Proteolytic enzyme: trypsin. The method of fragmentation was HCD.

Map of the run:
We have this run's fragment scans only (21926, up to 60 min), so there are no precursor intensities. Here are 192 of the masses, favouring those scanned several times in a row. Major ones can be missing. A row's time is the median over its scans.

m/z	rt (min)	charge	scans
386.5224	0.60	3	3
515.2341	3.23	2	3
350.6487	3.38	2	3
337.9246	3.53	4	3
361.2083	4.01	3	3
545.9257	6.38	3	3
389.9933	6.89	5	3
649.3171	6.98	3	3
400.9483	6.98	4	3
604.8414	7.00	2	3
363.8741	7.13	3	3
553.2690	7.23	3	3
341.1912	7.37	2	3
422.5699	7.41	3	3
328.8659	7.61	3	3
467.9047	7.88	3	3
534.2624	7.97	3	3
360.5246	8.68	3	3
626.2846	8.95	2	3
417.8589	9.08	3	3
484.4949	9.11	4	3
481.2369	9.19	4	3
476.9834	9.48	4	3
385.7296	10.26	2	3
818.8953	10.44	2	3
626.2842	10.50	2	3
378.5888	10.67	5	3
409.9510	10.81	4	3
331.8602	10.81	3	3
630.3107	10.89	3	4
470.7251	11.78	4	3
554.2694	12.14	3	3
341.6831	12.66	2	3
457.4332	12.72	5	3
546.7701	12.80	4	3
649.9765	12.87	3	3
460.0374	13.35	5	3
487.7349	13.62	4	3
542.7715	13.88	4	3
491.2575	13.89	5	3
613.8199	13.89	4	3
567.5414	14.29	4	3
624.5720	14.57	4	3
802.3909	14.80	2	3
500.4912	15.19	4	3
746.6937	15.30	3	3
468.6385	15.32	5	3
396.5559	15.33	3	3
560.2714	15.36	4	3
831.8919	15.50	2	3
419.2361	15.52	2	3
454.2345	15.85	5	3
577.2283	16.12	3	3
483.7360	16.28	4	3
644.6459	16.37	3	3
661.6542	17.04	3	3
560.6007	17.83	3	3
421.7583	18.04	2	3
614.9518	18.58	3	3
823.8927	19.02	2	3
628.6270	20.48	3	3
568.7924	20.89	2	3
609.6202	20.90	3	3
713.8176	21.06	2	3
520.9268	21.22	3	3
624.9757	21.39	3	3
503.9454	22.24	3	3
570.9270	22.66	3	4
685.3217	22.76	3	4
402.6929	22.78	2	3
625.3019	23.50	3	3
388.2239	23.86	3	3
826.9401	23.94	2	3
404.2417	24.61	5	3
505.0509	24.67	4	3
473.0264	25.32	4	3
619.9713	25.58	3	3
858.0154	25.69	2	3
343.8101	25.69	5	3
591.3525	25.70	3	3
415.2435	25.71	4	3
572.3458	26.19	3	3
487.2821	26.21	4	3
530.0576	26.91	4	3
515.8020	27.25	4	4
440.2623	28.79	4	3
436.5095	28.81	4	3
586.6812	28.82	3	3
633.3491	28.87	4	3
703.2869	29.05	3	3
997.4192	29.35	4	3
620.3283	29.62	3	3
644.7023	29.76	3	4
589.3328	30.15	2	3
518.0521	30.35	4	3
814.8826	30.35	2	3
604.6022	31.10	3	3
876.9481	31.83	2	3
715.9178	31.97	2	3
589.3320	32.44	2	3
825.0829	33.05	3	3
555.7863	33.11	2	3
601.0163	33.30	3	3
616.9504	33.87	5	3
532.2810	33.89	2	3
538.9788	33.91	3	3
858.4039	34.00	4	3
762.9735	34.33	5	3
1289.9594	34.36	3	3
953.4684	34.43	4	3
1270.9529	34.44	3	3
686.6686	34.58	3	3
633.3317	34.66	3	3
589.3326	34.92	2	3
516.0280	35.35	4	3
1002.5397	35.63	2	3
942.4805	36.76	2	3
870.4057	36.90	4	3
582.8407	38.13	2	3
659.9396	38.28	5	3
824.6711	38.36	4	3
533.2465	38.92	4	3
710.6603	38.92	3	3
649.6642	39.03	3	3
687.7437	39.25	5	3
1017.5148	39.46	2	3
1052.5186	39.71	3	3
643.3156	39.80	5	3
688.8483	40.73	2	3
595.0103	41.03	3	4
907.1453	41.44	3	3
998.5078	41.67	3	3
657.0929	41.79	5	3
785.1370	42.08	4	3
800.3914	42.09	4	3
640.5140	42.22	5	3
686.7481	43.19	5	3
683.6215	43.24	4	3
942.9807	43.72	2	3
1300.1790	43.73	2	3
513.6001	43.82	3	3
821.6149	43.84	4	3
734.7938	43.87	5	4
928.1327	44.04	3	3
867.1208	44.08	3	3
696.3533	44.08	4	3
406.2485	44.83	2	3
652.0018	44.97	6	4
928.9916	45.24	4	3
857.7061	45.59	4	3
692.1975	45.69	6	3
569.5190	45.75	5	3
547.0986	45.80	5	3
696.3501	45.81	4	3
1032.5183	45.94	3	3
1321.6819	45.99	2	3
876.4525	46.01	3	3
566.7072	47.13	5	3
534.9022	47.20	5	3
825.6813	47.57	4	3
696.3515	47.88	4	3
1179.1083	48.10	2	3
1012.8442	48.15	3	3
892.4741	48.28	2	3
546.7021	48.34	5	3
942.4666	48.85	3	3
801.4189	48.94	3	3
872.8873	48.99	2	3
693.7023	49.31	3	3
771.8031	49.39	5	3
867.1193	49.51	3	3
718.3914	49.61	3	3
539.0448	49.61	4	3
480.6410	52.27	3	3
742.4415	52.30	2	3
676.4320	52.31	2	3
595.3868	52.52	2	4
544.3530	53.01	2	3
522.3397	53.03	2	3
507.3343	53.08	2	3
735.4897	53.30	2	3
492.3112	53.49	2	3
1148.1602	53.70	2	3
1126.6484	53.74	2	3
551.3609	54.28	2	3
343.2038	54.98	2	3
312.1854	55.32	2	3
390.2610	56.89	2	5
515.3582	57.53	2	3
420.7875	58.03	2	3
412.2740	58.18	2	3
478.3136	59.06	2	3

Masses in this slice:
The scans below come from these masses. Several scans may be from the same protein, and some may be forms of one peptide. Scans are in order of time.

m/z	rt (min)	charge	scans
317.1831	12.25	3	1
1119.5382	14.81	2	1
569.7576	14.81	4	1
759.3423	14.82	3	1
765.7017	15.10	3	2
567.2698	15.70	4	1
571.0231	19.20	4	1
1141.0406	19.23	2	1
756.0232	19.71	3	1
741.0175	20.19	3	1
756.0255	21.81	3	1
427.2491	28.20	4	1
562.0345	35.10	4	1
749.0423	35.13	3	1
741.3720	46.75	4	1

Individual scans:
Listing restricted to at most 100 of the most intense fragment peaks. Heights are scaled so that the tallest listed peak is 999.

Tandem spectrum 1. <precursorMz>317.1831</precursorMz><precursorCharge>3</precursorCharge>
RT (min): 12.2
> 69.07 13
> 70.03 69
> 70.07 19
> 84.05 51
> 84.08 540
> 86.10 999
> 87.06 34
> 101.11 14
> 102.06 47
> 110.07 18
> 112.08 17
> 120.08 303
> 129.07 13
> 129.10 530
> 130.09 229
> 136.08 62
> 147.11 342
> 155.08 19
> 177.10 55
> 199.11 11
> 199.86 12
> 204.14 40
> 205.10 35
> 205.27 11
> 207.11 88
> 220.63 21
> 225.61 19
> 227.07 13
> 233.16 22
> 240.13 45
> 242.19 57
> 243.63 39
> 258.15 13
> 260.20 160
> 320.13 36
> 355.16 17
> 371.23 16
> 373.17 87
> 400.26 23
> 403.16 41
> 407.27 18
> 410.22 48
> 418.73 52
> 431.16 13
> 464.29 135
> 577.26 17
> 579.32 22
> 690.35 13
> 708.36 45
Leading candidate: LKEN[Deamidated]GFIK
Estimated probability: 99%
Also possible: none
Peak identities:
* 147.11 = y1
* 260.20 = y2
* 407.27 = y3
* 204.14 = y3^2
* 464.29 = y4
* 579.32 = y5
* 708.36 = y6
* 418.73 = y7^2
* 242.19 = b2
* 371.23 = b3
* 243.63 = b4^2
* 690.35 = b6
* 129.10 = y1-18
* 130.09 = y1-17
* 410.22 = y7-17^2
* 177.10 = int(GF-28)
* 205.10 = int(GF)
* 240.13 = int(KE-18)
* 258.15 = int(KE)
* 320.13 = int(N[Deamidated]GF)
* 355.16 = int(KEN[Deamidated]-18)
* 373.17 = int(KEN[Deamidated])
* 84.05 = imm(E-18)
* 84.08 = imm(K-17)
* 86.10 = imm(L/I)
* 101.11 = imm(K)
* 102.06 = imm(E)
* 120.08 = imm(F)

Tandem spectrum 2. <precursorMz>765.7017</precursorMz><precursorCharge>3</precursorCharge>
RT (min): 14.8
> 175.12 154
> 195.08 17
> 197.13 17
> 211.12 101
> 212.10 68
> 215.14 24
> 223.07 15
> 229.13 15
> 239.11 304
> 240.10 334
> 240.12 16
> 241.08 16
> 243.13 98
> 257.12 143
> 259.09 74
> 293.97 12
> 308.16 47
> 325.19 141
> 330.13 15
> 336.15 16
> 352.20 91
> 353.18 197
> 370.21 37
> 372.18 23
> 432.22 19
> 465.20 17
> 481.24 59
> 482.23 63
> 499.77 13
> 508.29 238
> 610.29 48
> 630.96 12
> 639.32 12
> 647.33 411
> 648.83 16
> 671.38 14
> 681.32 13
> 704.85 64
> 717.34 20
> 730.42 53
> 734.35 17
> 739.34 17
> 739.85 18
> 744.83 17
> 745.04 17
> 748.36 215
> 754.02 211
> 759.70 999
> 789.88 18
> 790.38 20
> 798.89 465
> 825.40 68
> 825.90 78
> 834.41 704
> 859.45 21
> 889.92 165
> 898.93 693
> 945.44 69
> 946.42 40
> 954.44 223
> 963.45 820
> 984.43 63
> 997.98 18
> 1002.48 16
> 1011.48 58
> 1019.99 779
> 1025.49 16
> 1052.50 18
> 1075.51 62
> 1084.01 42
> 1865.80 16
Leading candidate: QQIEEATSDYDREK[Carbamidomethyl]LQER
Estimated probability: 70%
Also possible: none
Peak identities:
* 175.12 = y1
* 432.22 = y3
* 730.42 = y5
* 508.29 = y7^2
* 647.33 = y9^2
* 704.85 = y10^2
* 748.36 = y11^2
* 798.89 = y12^2
* 834.41 = y13^2
* 898.93 = y14^2
* 963.45 = y15^2
* 1019.99 = y16^2
* 1084.01 = y17^2
* 257.12 = b2
* 370.21 = b3
* 499.77 = y7-17^2
* 739.85 = y11-17^2
* 789.88 = y12-18^2
* 790.38 = y12-17^2
* 825.40 = y13-18^2
* 825.90 = y13-17^2
* 889.92 = y14-18^2
* 954.44 = y15-18^2
* 1011.48 = y16-17^2
* 1075.51 = y17-17^2
* 239.11 = b2-18
* 240.10 = b2-17
* 352.20 = b3-18
* 353.18 = b3-17
* 481.24 = b4-18
* 482.23 = b4-17
* 610.29 = b5-18
* 681.32 = b6-18
* 984.43 = b9-18
* 229.13 = a2
* 759.70 = parent-18^3
* 215.14 = int(IE-28)
* 243.13 = int(IE)
* 259.09 = int(EE)
* 330.13 = int(EEA)
* 372.18 = int(IEE)

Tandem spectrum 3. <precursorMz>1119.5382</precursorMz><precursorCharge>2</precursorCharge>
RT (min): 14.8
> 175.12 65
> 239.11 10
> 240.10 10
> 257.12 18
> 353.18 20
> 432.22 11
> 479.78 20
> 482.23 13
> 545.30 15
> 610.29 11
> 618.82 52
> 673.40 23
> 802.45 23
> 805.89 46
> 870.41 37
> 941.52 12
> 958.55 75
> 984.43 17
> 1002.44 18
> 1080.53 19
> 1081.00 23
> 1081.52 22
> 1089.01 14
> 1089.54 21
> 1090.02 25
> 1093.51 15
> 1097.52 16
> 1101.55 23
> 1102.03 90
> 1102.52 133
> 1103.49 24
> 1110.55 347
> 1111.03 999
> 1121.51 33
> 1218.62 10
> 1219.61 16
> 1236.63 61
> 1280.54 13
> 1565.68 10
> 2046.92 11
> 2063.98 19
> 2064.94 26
Leading candidate: QQIEEATSDYDREKLQER
Estimated probability: 99%
Also possible: none
Peak identities:
* 175.12 = y1
* 432.22 = y3
* 545.30 = y4
* 673.40 = y5
* 802.45 = y6
* 958.55 = y7
* 1236.63 = y9
* 618.82 = y9^2
* 805.89 = y13^2
* 870.41 = y14^2
* 257.12 = b2
* 1002.44 = b9
* 1280.54 = b11
* 1565.68 = b13
* 941.52 = y7-17
* 1218.62 = y9-18
* 1219.61 = y9-17
* 239.11 = b2-18
* 240.10 = b2-17
* 353.18 = b3-17
* 482.23 = b4-17
* 984.43 = b9-18
* 2046.92 = b17-17
* 1111.03 = parent-17^2

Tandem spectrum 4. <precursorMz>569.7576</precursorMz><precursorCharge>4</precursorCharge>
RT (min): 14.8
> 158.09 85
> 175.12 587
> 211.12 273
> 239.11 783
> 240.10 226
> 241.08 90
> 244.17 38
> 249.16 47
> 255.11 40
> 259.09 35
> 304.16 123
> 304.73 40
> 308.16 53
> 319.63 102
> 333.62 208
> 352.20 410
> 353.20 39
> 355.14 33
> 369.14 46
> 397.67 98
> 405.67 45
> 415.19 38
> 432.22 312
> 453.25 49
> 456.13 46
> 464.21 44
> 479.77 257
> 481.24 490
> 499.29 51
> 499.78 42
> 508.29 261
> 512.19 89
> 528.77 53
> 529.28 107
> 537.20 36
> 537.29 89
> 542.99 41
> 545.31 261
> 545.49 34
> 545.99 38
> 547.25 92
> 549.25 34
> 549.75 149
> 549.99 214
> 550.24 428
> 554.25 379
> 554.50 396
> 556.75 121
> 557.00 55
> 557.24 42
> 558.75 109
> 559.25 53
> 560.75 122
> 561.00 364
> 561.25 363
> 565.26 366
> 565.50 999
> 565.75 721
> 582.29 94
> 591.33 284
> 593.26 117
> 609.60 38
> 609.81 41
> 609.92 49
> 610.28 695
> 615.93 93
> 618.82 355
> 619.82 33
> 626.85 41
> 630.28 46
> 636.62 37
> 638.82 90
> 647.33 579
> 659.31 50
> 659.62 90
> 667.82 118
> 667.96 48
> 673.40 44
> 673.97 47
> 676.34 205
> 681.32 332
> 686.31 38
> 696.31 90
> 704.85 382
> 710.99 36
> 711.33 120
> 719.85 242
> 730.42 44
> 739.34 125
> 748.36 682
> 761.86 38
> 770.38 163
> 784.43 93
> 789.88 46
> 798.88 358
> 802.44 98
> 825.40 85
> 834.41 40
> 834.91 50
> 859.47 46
Relative to scan 3, this peptide measures about 37.94 Da heavier. The peaks in common include scan 3's y1, y3, y4, y5, y6 and y9^2.
Leading candidate: QQIEEATSDYDREKLQER + a calcium ion in place of two protons (+37.947 Da) (site open)
Estimated probability: 90%
Also possible: none
Peak identities:
* 175.12 = y1
* 304.16 = y2
* 432.22 = y3
* 545.31 = y4
* 673.40 = y5
* 802.44 = y6
* 479.77 = y7^2
* 537.29 = y8^2
* 618.82 = y9^2
* 676.34 = y10^2
* 719.85 = y11^2
* 770.38 = y12^2
* 673.97 = y16^3
* 537.20 = b4
* 158.09 = y1-17
* 415.19 = y3-17
* 784.43 = y6-18
* 528.77 = y8-17^2
* 609.81 = y9-18^2
* 667.82 = y10-17^2
* 711.33 = y11-17^2
* 761.86 = y12-17^2
* 239.11 = b2-18
* 240.10 = b2-17
* 352.20 = b3-18
* 565.26 = parent-18^4
* 565.50 = parent-17^4
* 499.29 = int(EKLQ)
* 565.75 = parent-17^4+i

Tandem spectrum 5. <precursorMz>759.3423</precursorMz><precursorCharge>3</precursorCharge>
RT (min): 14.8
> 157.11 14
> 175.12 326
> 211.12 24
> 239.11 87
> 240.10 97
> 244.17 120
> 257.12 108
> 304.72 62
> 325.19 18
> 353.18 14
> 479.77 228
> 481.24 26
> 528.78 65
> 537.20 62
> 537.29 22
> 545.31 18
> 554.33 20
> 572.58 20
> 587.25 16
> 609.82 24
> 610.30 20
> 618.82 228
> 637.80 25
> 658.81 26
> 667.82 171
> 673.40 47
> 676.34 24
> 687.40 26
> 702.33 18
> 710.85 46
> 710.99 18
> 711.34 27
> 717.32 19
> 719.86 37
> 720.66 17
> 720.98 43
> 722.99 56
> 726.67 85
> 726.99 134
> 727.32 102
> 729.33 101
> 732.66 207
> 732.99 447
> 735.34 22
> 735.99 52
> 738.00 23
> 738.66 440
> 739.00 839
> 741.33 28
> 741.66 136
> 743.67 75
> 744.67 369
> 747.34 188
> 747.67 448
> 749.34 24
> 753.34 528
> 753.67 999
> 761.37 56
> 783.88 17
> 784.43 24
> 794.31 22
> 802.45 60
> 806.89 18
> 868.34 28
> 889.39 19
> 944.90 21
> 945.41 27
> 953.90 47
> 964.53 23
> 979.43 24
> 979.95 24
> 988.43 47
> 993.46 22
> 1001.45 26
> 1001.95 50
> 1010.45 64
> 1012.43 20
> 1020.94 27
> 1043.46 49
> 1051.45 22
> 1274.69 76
The same neutral mass as scan 4, in a different charge state and at about the same time. A modification may sit on another residue here, which would move the fragments between the two sites. Shared peaks include scan 4's y4, y5, y6, y7^2, y8^2, y9^2, y10^2 and y11^2.
Leading candidate: QQIEEATSDYDREKLQER + a calcium ion in place of two protons (+37.947 Da) (site open)
Estimated probability: 90%
Also possible: none
Peak identities:
* 175.12 = y1
* 545.31 = y4
* 673.40 = y5
* 802.45 = y6
* 479.77 = y7^2
* 537.29 = y8^2
* 618.82 = y9^2
* 676.34 = y10^2
* 719.86 = y11^2
* 889.39 = y14^2
* 953.90 = y15^2
* 1010.45 = y16^2
* 257.12 = b2
* 1051.45 = b17^2
* 157.11 = y1-18
* 784.43 = y6-18
* 528.78 = y8-17^2
* 609.82 = y9-18^2
* 610.30 = y9-17^2
* 667.82 = y10-17^2
* 710.85 = y11-18^2
* 711.34 = y11-17^2
* 761.37 = y12-18^2
* 944.90 = y15-18^2
* 945.41 = y15-17^2
* 1001.45 = y16-18^2
* 1001.95 = y16-17^2
* 239.11 = b2-18
* 240.10 = b2-17
* 353.18 = b3-17
* 481.24 = b4-18
* 753.34 = parent-18^3
* 753.67 = parent-17^3

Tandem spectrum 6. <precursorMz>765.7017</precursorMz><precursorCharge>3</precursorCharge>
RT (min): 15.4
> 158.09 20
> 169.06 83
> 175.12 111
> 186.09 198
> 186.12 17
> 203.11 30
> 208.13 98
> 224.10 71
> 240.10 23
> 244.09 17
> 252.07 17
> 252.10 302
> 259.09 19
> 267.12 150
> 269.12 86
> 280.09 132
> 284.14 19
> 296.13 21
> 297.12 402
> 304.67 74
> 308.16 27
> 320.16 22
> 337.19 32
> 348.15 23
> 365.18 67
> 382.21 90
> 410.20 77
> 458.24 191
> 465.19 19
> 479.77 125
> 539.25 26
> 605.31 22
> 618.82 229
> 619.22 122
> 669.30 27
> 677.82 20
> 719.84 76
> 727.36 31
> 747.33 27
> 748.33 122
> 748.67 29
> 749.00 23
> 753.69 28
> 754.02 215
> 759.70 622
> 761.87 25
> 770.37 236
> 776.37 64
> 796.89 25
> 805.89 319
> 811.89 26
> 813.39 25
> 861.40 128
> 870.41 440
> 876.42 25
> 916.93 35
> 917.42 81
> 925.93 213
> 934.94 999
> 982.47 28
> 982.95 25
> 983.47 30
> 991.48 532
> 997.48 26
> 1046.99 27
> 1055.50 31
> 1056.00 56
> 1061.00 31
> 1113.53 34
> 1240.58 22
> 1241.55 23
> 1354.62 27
Leading candidate: [Carbamidomethyl]-QQIEEATSDYDREKLQER
Estimated probability: 30%
Also possible: none
Peak identities:
* 175.12 = y1
* 479.77 = y7^2
* 618.82 = y9^2
* 719.84 = y11^2
* 770.37 = y12^2
* 805.89 = y13^2
* 870.41 = y14^2
* 934.94 = y15^2
* 991.48 = y16^2
* 1055.50 = y17^2
* 186.09 = b1
* 747.33 = b12^2
* 1061.00 = b17^2
* 761.87 = y12-17^2
* 796.89 = y13-18^2
* 861.40 = y14-18^2
* 925.93 = y15-18^2
* 982.47 = y16-18^2
* 982.95 = y16-17^2
* 1046.99 = y17-17^2
* 296.13 = b2-18
* 297.12 = b2-17
* 410.20 = b3-17
* 539.25 = b4-17
* 158.09 = a1
* 759.70 = parent-18^3
* 259.09 = int(EE)
* 1056.00 = y17^2+i

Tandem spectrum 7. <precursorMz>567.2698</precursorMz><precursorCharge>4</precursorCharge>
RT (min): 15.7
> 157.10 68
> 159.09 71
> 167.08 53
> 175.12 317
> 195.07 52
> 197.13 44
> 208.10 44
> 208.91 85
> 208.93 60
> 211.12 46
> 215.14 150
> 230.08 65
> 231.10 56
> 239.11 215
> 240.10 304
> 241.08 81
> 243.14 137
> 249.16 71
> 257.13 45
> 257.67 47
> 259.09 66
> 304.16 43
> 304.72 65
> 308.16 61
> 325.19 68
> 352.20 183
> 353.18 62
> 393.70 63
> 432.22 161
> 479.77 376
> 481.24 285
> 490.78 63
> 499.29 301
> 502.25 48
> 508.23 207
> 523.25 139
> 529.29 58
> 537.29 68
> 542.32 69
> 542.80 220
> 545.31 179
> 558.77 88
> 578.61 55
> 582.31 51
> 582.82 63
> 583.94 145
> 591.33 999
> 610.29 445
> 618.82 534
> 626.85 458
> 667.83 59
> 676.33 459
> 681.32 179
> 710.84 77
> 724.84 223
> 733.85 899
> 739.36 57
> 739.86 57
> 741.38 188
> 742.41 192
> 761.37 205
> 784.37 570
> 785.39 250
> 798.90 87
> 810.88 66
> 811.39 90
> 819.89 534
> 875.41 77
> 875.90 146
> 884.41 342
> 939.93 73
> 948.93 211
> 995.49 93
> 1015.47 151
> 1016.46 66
Against scan 3, the neutral mass is about 27.99 Da heavier. Shared peaks include scan 3's b2, y1, y3, y4 and y9^2. Moved by the same mass, divided by the ion's charge: scan 3's y13^2 to 819.89, y14^2 to 884.41.
Leading candidate: QQIEEATS[Formyl]DYDREKLQER
Estimated probability: 90%
Also possible: none
Peak identities:
* 175.12 = y1
* 304.16 = y2
* 432.22 = y3
* 545.31 = y4
* 479.77 = y7^2
* 537.29 = y8^2
* 618.82 = y9^2
* 676.33 = y10^2
* 733.85 = y11^2
* 784.37 = y12^2
* 523.25 = y12^3
* 819.89 = y13^2
* 884.41 = y14^2
* 948.93 = y15^2
* 257.13 = b2
* 208.10 = y3-17^2
* 667.83 = y10-17^2
* 724.84 = y11-18^2
* 810.88 = y13-18^2
* 875.41 = y14-18^2
* 875.90 = y14-17^2
* 939.93 = y15-18^2
* 239.11 = b2-18
* 240.10 = b2-17
* 352.20 = b3-18
* 353.18 = b3-17
* 481.24 = b4-18
* 610.29 = b5-18
* 681.32 = b6-18
* 215.14 = int(IE-28)
* 231.10 = int(EE-28)
* 241.08 = int(EE-18)
* 243.14 = int(IE)
* 259.09 = int(EE)

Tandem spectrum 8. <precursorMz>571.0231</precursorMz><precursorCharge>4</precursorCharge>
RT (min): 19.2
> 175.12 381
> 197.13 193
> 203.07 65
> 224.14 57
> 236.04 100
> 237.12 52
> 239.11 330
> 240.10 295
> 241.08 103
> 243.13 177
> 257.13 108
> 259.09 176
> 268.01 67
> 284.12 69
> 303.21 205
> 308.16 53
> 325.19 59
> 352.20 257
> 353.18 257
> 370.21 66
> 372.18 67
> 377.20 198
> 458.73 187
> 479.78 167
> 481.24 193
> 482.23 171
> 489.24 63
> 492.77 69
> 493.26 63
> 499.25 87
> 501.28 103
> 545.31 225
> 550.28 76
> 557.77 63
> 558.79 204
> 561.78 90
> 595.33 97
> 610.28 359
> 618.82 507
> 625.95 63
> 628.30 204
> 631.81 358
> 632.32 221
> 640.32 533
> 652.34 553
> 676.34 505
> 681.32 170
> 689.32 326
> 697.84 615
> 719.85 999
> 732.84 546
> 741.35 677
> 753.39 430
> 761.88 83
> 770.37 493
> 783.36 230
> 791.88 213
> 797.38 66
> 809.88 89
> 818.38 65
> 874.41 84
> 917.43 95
Compared with scan 3, the neutral mass is about 43.00 Da heavier. Recurring here: scan 3's b2, y1 and y4. Moved by the same mass, divided by the ion's charge: that scan's y9^2 to 640.32.
Leading candidate: QQIEEATSDYDREK[Carbamyl]LQER
Estimated probability: 85%
Also possible: none
Peak identities:
* 175.12 = y1
* 545.31 = y4
* 501.28 = y7^2
* 558.79 = y8^2
* 640.32 = y9^2
* 697.84 = y10^2
* 741.35 = y11^2
* 791.88 = y12^2
* 257.13 = b2
* 370.21 = b3
* 499.25 = b4
* 628.30 = b5
* 492.77 = y7-17^2
* 550.28 = y8-17^2
* 631.81 = y9-17^2
* 689.32 = y10-17^2
* 732.84 = y11-17^2
* 818.38 = y13-18^2
* 239.11 = b2-18
* 240.10 = b2-17
* 352.20 = b3-18
* 353.18 = b3-17
* 481.24 = b4-18
* 610.28 = b5-18
* 681.32 = b6-18
* 783.36 = b7-17
* 203.07 = int(SD)
* 241.08 = int(EE-18)
* 243.13 = int(IE)
* 259.09 = int(EE)
* 372.18 = int(IEE)

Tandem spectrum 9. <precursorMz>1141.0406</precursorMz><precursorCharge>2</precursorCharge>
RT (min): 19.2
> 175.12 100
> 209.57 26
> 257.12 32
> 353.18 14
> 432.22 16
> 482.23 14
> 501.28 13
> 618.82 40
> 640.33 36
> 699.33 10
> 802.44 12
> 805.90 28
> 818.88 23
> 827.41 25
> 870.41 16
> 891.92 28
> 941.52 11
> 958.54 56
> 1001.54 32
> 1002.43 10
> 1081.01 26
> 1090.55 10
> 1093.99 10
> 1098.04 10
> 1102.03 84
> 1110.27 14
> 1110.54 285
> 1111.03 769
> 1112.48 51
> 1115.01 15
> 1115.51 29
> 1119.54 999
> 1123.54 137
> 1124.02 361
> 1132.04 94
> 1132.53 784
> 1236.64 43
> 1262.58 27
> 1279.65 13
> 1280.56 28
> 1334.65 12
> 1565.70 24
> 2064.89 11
Leading candidate: no reliable match

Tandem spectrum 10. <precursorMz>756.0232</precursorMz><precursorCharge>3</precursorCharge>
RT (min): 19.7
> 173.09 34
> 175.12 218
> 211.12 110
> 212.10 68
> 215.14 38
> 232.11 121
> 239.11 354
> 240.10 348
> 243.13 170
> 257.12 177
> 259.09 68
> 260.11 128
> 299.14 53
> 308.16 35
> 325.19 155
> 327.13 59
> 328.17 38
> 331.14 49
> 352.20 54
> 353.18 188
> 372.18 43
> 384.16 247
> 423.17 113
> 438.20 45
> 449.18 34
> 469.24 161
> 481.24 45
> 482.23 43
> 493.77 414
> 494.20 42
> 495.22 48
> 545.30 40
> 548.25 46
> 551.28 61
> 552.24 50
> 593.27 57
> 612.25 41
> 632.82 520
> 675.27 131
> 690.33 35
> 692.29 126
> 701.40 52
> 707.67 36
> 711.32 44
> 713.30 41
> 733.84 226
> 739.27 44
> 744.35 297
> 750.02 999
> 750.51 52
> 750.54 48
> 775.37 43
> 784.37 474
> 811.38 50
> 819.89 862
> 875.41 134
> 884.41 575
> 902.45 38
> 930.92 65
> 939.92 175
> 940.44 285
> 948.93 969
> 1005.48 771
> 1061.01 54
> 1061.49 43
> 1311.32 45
Same neutral mass as scan 7, at another charge, but 4 min later. A modification may sit on another residue here, which would move the fragments between the two sites. Shared peaks include that scan's b2, y1, y4, y11^2, y12^2, y13^2, y14^2 and y15^2.
Leading candidate: QQIEEATSDYDREK[Formyl]LQER
Estimated probability: 90%
Also possible: none
Peak identities:
* 175.12 = y1
* 545.30 = y4
* 701.40 = y5
* 493.77 = y7^2
* 551.28 = y8^2
* 632.82 = y9^2
* 690.33 = y10^2
* 733.84 = y11^2
* 784.37 = y12^2
* 819.89 = y13^2
* 884.41 = y14^2
* 948.93 = y15^2
* 1005.48 = y16^2
* 257.12 = b2
* 775.37 = y12-18^2
* 811.38 = y13-17^2
* 875.41 = y14-18^2
* 939.92 = y15-18^2
* 1061.01 = y17-17^2
* 239.11 = b2-18
* 240.10 = b2-17
* 352.20 = b3-18
* 353.18 = b3-17
* 481.24 = b4-18
* 482.23 = b4-17
* 750.02 = parent-18^3
* 173.09 = int(AT)
* 215.14 = int(IE-28)
* 243.13 = int(IE)
* 259.09 = int(EE)
* 372.18 = int(IEE)

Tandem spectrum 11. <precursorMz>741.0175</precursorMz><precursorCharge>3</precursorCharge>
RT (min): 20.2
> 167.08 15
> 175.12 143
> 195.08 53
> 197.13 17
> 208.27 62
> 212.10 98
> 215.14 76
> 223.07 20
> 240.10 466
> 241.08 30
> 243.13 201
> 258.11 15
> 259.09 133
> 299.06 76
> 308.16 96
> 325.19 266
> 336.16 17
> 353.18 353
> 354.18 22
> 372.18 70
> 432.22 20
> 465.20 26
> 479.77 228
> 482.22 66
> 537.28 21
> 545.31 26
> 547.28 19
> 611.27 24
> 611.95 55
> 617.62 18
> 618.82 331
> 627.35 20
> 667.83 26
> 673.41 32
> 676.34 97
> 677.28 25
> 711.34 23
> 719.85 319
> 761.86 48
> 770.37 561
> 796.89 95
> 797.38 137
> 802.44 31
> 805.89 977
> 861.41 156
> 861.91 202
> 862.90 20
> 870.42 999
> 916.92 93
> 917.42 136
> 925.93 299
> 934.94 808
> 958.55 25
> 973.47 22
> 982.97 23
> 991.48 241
Against scan 3, this peptide measures about 17.03 Da lighter. Recurring here: scan 3's y3, y4, y5, y6, y7, y9^2, y13^2 and y14^2. Shifted by that mass: scan 3's b2 to 240.10.
Leading candidate: [Gln->pyro-Glu]-QQIEEATSDYDREKLQER
Estimated probability: 99%
Also possible: none
Peak identities:
* 175.12 = y1
* 432.22 = y3
* 545.31 = y4
* 673.41 = y5
* 802.44 = y6
* 958.55 = y7
* 479.77 = y7^2
* 537.28 = y8^2
* 618.82 = y9^2
* 676.34 = y10^2
* 719.85 = y11^2
* 770.37 = y12^2
* 805.89 = y13^2
* 870.42 = y14^2
* 934.94 = y15^2
* 991.48 = y16^2
* 240.10 = b2
* 353.18 = b3
* 482.22 = b4
* 611.27 = b5
* 711.34 = y11-17^2
* 761.86 = y12-17^2
* 796.89 = y13-18^2
* 797.38 = y13-17^2
* 861.41 = y14-18^2
* 925.93 = y15-18^2
* 982.97 = y16-17^2
* 223.07 = b2-17
* 336.16 = b3-17
* 465.20 = b4-17
* 212.10 = a2
* 325.19 = a3
* 215.14 = int(IE-28)
* 241.08 = int(EE-18)
* 243.13 = int(IE)
* 258.11 = int(QE)
* 259.09 = int(EE)
* 372.18 = int(IEE)
* 861.91 = y14-18^2+i

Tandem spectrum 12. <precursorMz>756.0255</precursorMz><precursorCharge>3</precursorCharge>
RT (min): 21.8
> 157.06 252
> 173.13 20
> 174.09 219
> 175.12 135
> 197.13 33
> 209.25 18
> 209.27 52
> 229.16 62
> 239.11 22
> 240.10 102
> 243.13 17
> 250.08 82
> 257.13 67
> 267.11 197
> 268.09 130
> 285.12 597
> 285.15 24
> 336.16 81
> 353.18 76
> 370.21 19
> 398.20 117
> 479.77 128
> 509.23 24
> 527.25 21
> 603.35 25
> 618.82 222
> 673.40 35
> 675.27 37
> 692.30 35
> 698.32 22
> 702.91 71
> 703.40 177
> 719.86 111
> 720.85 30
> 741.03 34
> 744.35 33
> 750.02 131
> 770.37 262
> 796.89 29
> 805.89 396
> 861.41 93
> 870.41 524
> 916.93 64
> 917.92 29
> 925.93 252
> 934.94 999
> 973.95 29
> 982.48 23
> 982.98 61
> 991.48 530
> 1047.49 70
Same neutral mass as scan 7, at another charge, but 6 min later. A modification may sit on another residue here, which would move the fragments between the two sites. The peaks in common include scan 7's y1, y7^2 and y9^2.
Leading candidate: [Formyl]-QQIEEATSDYDREKLQER
Estimated probability: 90%
Also possible: none
Peak identities:
* 175.12 = y1
* 673.40 = y5
* 479.77 = y7^2
* 618.82 = y9^2
* 719.86 = y11^2
* 770.37 = y12^2
* 805.89 = y13^2
* 870.41 = y14^2
* 934.94 = y15^2
* 991.48 = y16^2
* 157.06 = b1
* 285.12 = b2
* 398.20 = b3
* 527.25 = b4
* 796.89 = y13-18^2
* 861.41 = y14-18^2
* 925.93 = y15-18^2
* 267.11 = b2-18
* 268.09 = b2-17
* 257.13 = a2
* 370.21 = a3
* 750.02 = parent-18^3
* 243.13 = int(IE)

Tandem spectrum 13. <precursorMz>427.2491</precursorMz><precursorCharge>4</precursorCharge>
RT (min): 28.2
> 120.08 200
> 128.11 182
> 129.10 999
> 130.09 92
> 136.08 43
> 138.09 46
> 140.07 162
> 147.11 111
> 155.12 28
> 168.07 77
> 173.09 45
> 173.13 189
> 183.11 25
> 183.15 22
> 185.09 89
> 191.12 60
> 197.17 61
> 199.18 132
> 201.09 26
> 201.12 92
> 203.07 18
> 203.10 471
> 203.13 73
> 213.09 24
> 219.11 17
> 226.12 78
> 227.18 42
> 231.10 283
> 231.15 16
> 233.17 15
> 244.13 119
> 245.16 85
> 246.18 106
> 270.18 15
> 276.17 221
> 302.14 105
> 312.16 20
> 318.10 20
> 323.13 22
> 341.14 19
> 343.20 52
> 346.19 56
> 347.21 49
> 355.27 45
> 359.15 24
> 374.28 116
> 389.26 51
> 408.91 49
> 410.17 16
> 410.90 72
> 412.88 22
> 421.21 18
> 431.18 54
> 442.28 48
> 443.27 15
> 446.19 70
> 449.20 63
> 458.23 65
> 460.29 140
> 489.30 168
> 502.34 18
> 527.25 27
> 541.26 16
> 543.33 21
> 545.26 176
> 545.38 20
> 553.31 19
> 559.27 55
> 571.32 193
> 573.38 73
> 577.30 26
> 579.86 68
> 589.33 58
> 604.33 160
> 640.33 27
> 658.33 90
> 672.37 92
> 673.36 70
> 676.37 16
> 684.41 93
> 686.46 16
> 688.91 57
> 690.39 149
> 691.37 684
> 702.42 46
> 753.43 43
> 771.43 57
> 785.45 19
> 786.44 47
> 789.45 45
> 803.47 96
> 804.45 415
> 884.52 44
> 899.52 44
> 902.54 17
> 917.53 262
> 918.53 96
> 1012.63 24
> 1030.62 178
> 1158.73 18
Leading candidate: VTEAFKIILSDDKVK
Estimated probability: 99%
Also possible: none
Peak identities:
* 147.11 = y1
* 246.18 = y2
* 374.28 = y3
* 489.30 = y4
* 245.16 = y4^2
* 604.33 = y5
* 691.37 = y6
* 346.19 = y6^2
* 804.45 = y7
* 917.53 = y8
* 1030.62 = y9
* 1158.73 = y10
* 579.86 = y10^2
* 688.91 = y12^2
* 753.43 = y13^2
* 201.12 = b2
* 676.37 = b6
* 789.45 = b7
* 902.54 = b8
* 129.10 = y1-18
* 130.09 = y1-17
* 673.36 = y6-18
* 786.44 = y7-18
* 899.52 = y8-18
* 183.11 = b2-18
* 312.16 = b3-18
* 884.52 = b8-18
* 173.13 = a2
* 302.14 = int(TEA)
* 318.10 = int(SDD)
* 343.20 = int(DKV)
* 347.21 = int(AFK)
* 355.27 = int(KII)
* 389.26 = int(FKI)
* 431.18 = int(LSDD)
* 446.19 = int(SDDK)
* 449.20 = int(TEAF)
* 460.29 = int(AFKI)
* 502.34 = int(FKII)
* 120.08 = imm(F)

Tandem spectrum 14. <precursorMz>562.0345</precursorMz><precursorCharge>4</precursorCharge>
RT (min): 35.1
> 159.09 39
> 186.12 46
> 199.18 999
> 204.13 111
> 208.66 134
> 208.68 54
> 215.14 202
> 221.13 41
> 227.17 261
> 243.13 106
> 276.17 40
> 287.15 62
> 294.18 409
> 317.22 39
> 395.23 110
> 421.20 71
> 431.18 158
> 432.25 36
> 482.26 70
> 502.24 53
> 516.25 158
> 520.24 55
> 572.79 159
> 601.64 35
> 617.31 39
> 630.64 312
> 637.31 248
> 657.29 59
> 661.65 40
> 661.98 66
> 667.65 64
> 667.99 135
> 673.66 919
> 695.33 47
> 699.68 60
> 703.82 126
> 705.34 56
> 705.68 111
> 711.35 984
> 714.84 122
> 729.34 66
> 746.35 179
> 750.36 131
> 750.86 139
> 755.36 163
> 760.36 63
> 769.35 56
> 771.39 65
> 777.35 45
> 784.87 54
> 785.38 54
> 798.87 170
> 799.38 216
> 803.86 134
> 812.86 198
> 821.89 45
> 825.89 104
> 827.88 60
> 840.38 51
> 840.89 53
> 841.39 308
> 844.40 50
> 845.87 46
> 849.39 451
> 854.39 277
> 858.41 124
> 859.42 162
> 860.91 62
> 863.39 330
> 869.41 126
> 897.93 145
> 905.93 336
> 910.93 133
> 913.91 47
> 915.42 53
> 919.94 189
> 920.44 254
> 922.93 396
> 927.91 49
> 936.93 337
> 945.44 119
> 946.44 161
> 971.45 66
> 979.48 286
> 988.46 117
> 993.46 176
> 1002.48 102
Leading candidate: ILESFRPEERFPMMSTFK
Estimated probability: 99%
Also possible: none
Peak identities:
* 294.18 = y2
* 395.23 = y3
* 482.26 = y4
* 841.39 = y7
* 421.20 = y7^2
* 988.46 = y8
* 572.79 = y9^2
* 637.31 = y10^2
* 750.36 = y12^2
* 630.64 = y15^3
* 673.66 = y16^3
* 711.35 = y17^3
* 227.17 = b2
* 276.17 = y2-18
* 199.18 = a2
* 215.14 = int(LE-28)
* 243.13 = int(LE)
* 750.86 = y12^2+i

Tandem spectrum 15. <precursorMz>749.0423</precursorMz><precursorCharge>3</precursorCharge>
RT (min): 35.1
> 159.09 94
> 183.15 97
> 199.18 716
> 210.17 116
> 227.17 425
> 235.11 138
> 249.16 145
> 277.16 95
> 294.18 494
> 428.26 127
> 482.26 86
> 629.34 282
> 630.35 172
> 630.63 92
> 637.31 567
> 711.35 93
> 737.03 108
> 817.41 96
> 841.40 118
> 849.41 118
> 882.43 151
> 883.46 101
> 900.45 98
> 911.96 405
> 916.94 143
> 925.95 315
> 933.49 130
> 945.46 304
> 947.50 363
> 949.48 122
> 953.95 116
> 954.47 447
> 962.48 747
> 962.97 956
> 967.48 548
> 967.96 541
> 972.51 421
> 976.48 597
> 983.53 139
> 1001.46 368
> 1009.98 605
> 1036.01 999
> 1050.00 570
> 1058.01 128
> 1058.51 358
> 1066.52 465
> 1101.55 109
The same neutral mass as scan 14, in a different charge state and at about the same time. The peaks in common include that scan's b2, y2, y4, y7, y10^2 and y17^3.
Leading candidate: ILESFRPEERFPMMSTFK
Estimated probability: 99%
Also possible: none
Peak identities:
* 294.18 = y2
* 482.26 = y4
* 841.40 = y7
* 637.31 = y10^2
* 945.46 = y15^2
* 1009.98 = y16^2
* 1066.52 = y17^2
* 711.35 = y17^3
* 227.17 = b2
* 972.51 = b8
* 1101.55 = b9
* 629.34 = b10^2
* 882.43 = b14^2
* 925.95 = b15^2
* 976.48 = b16^2
* 1050.00 = b17^2
* 277.16 = y2-17
* 1001.46 = y16-17^2
* 1058.01 = y17-17^2
* 916.94 = b15-18^2
* 967.48 = b16-18^2
* 967.96 = b16-17^2
* 199.18 = a2
* 235.11 = int(SF)

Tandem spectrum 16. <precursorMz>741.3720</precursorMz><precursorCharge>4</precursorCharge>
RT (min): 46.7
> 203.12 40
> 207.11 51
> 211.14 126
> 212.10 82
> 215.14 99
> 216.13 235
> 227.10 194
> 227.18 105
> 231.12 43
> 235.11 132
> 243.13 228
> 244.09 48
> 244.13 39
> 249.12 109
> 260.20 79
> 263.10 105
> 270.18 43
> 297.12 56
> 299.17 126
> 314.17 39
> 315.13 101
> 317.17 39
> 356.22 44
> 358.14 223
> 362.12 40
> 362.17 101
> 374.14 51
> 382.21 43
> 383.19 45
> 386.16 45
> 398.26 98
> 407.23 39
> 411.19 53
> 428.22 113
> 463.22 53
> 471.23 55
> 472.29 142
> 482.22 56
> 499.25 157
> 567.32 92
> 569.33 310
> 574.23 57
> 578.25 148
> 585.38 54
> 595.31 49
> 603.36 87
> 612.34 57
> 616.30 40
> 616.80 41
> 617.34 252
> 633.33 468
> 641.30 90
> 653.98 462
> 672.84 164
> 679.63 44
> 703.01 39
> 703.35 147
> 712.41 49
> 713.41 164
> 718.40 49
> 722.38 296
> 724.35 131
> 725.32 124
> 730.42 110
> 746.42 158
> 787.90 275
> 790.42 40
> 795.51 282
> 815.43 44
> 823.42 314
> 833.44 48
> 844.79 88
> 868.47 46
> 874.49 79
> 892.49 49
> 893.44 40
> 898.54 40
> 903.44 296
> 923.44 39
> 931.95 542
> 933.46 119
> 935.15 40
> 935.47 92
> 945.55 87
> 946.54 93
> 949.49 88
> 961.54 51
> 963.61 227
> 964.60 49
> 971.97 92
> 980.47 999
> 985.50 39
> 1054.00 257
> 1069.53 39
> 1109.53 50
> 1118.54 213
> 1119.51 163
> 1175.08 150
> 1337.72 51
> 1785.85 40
Leading candidate: ALENALLEFPGC[Carbamidomethyl]AMVISHDRWFLDR as its M+2 isotope
Estimated probability: 99%
Also possible: none
Peak identities:
* 892.49 = y6
* 616.30 = y9^2
* 672.84 = y10^2
* 722.38 = y11^2
* 787.90 = y12^2
* 823.42 = y13^2
* 903.44 = y14^2
* 931.95 = y15^2
* 980.47 = y16^2
* 653.98 = y16^3
* 1054.00 = y17^2
* 703.01 = y17^3
* 1118.54 = y18^2
* 1175.08 = y19^2
* 314.17 = b3
* 428.22 = b4
* 499.25 = b5
* 612.34 = b6
* 923.44 = y15-17^2
* 971.97 = y16-17^2
* 1109.53 = y18-18^2
* 411.19 = b4-17
* 482.22 = b5-17
* 595.31 = b6-17
* 299.17 = int(NAL)
* 356.22 = int(LLE)
* 616.80 = y9^2+i

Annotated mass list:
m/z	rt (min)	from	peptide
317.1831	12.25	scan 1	LKEN[Deamidated]GFIK
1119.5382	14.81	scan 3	QQIEEATSDYDREKLQER
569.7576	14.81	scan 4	QQIEEATSDYDREKLQER with a calcium ion in place of two protons (+37.947 Da) (unlocalised)
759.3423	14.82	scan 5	QQIEEATSDYDREKLQER + a calcium ion in place of two protons (+37.947 Da) (site open)
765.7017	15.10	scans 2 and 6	QQIEEATSDYDREK[Carbamidomethyl]LQER (uncertain)
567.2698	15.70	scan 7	QQIEEATS[Formyl]DYDREKLQER
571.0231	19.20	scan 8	QQIEEATSDYDREK[Carbamyl]LQER
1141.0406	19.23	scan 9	unknown
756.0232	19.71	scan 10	QQIEEATSDYDREK[Formyl]LQER
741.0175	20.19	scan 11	[Gln->pyro-Glu]-QQIEEATSDYDREKLQER
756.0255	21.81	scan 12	[Formyl]-QQIEEATSDYDREKLQER
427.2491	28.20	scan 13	VTEAFKIILSDDKVK
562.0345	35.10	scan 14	ILESFRPEERFPMMSTFK
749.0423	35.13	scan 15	ILESFRPEERFPMMSTFK
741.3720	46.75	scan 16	ALENALLEFPGC[Carbamidomethyl]AMVISHDRWFLDR as its M+2 isotope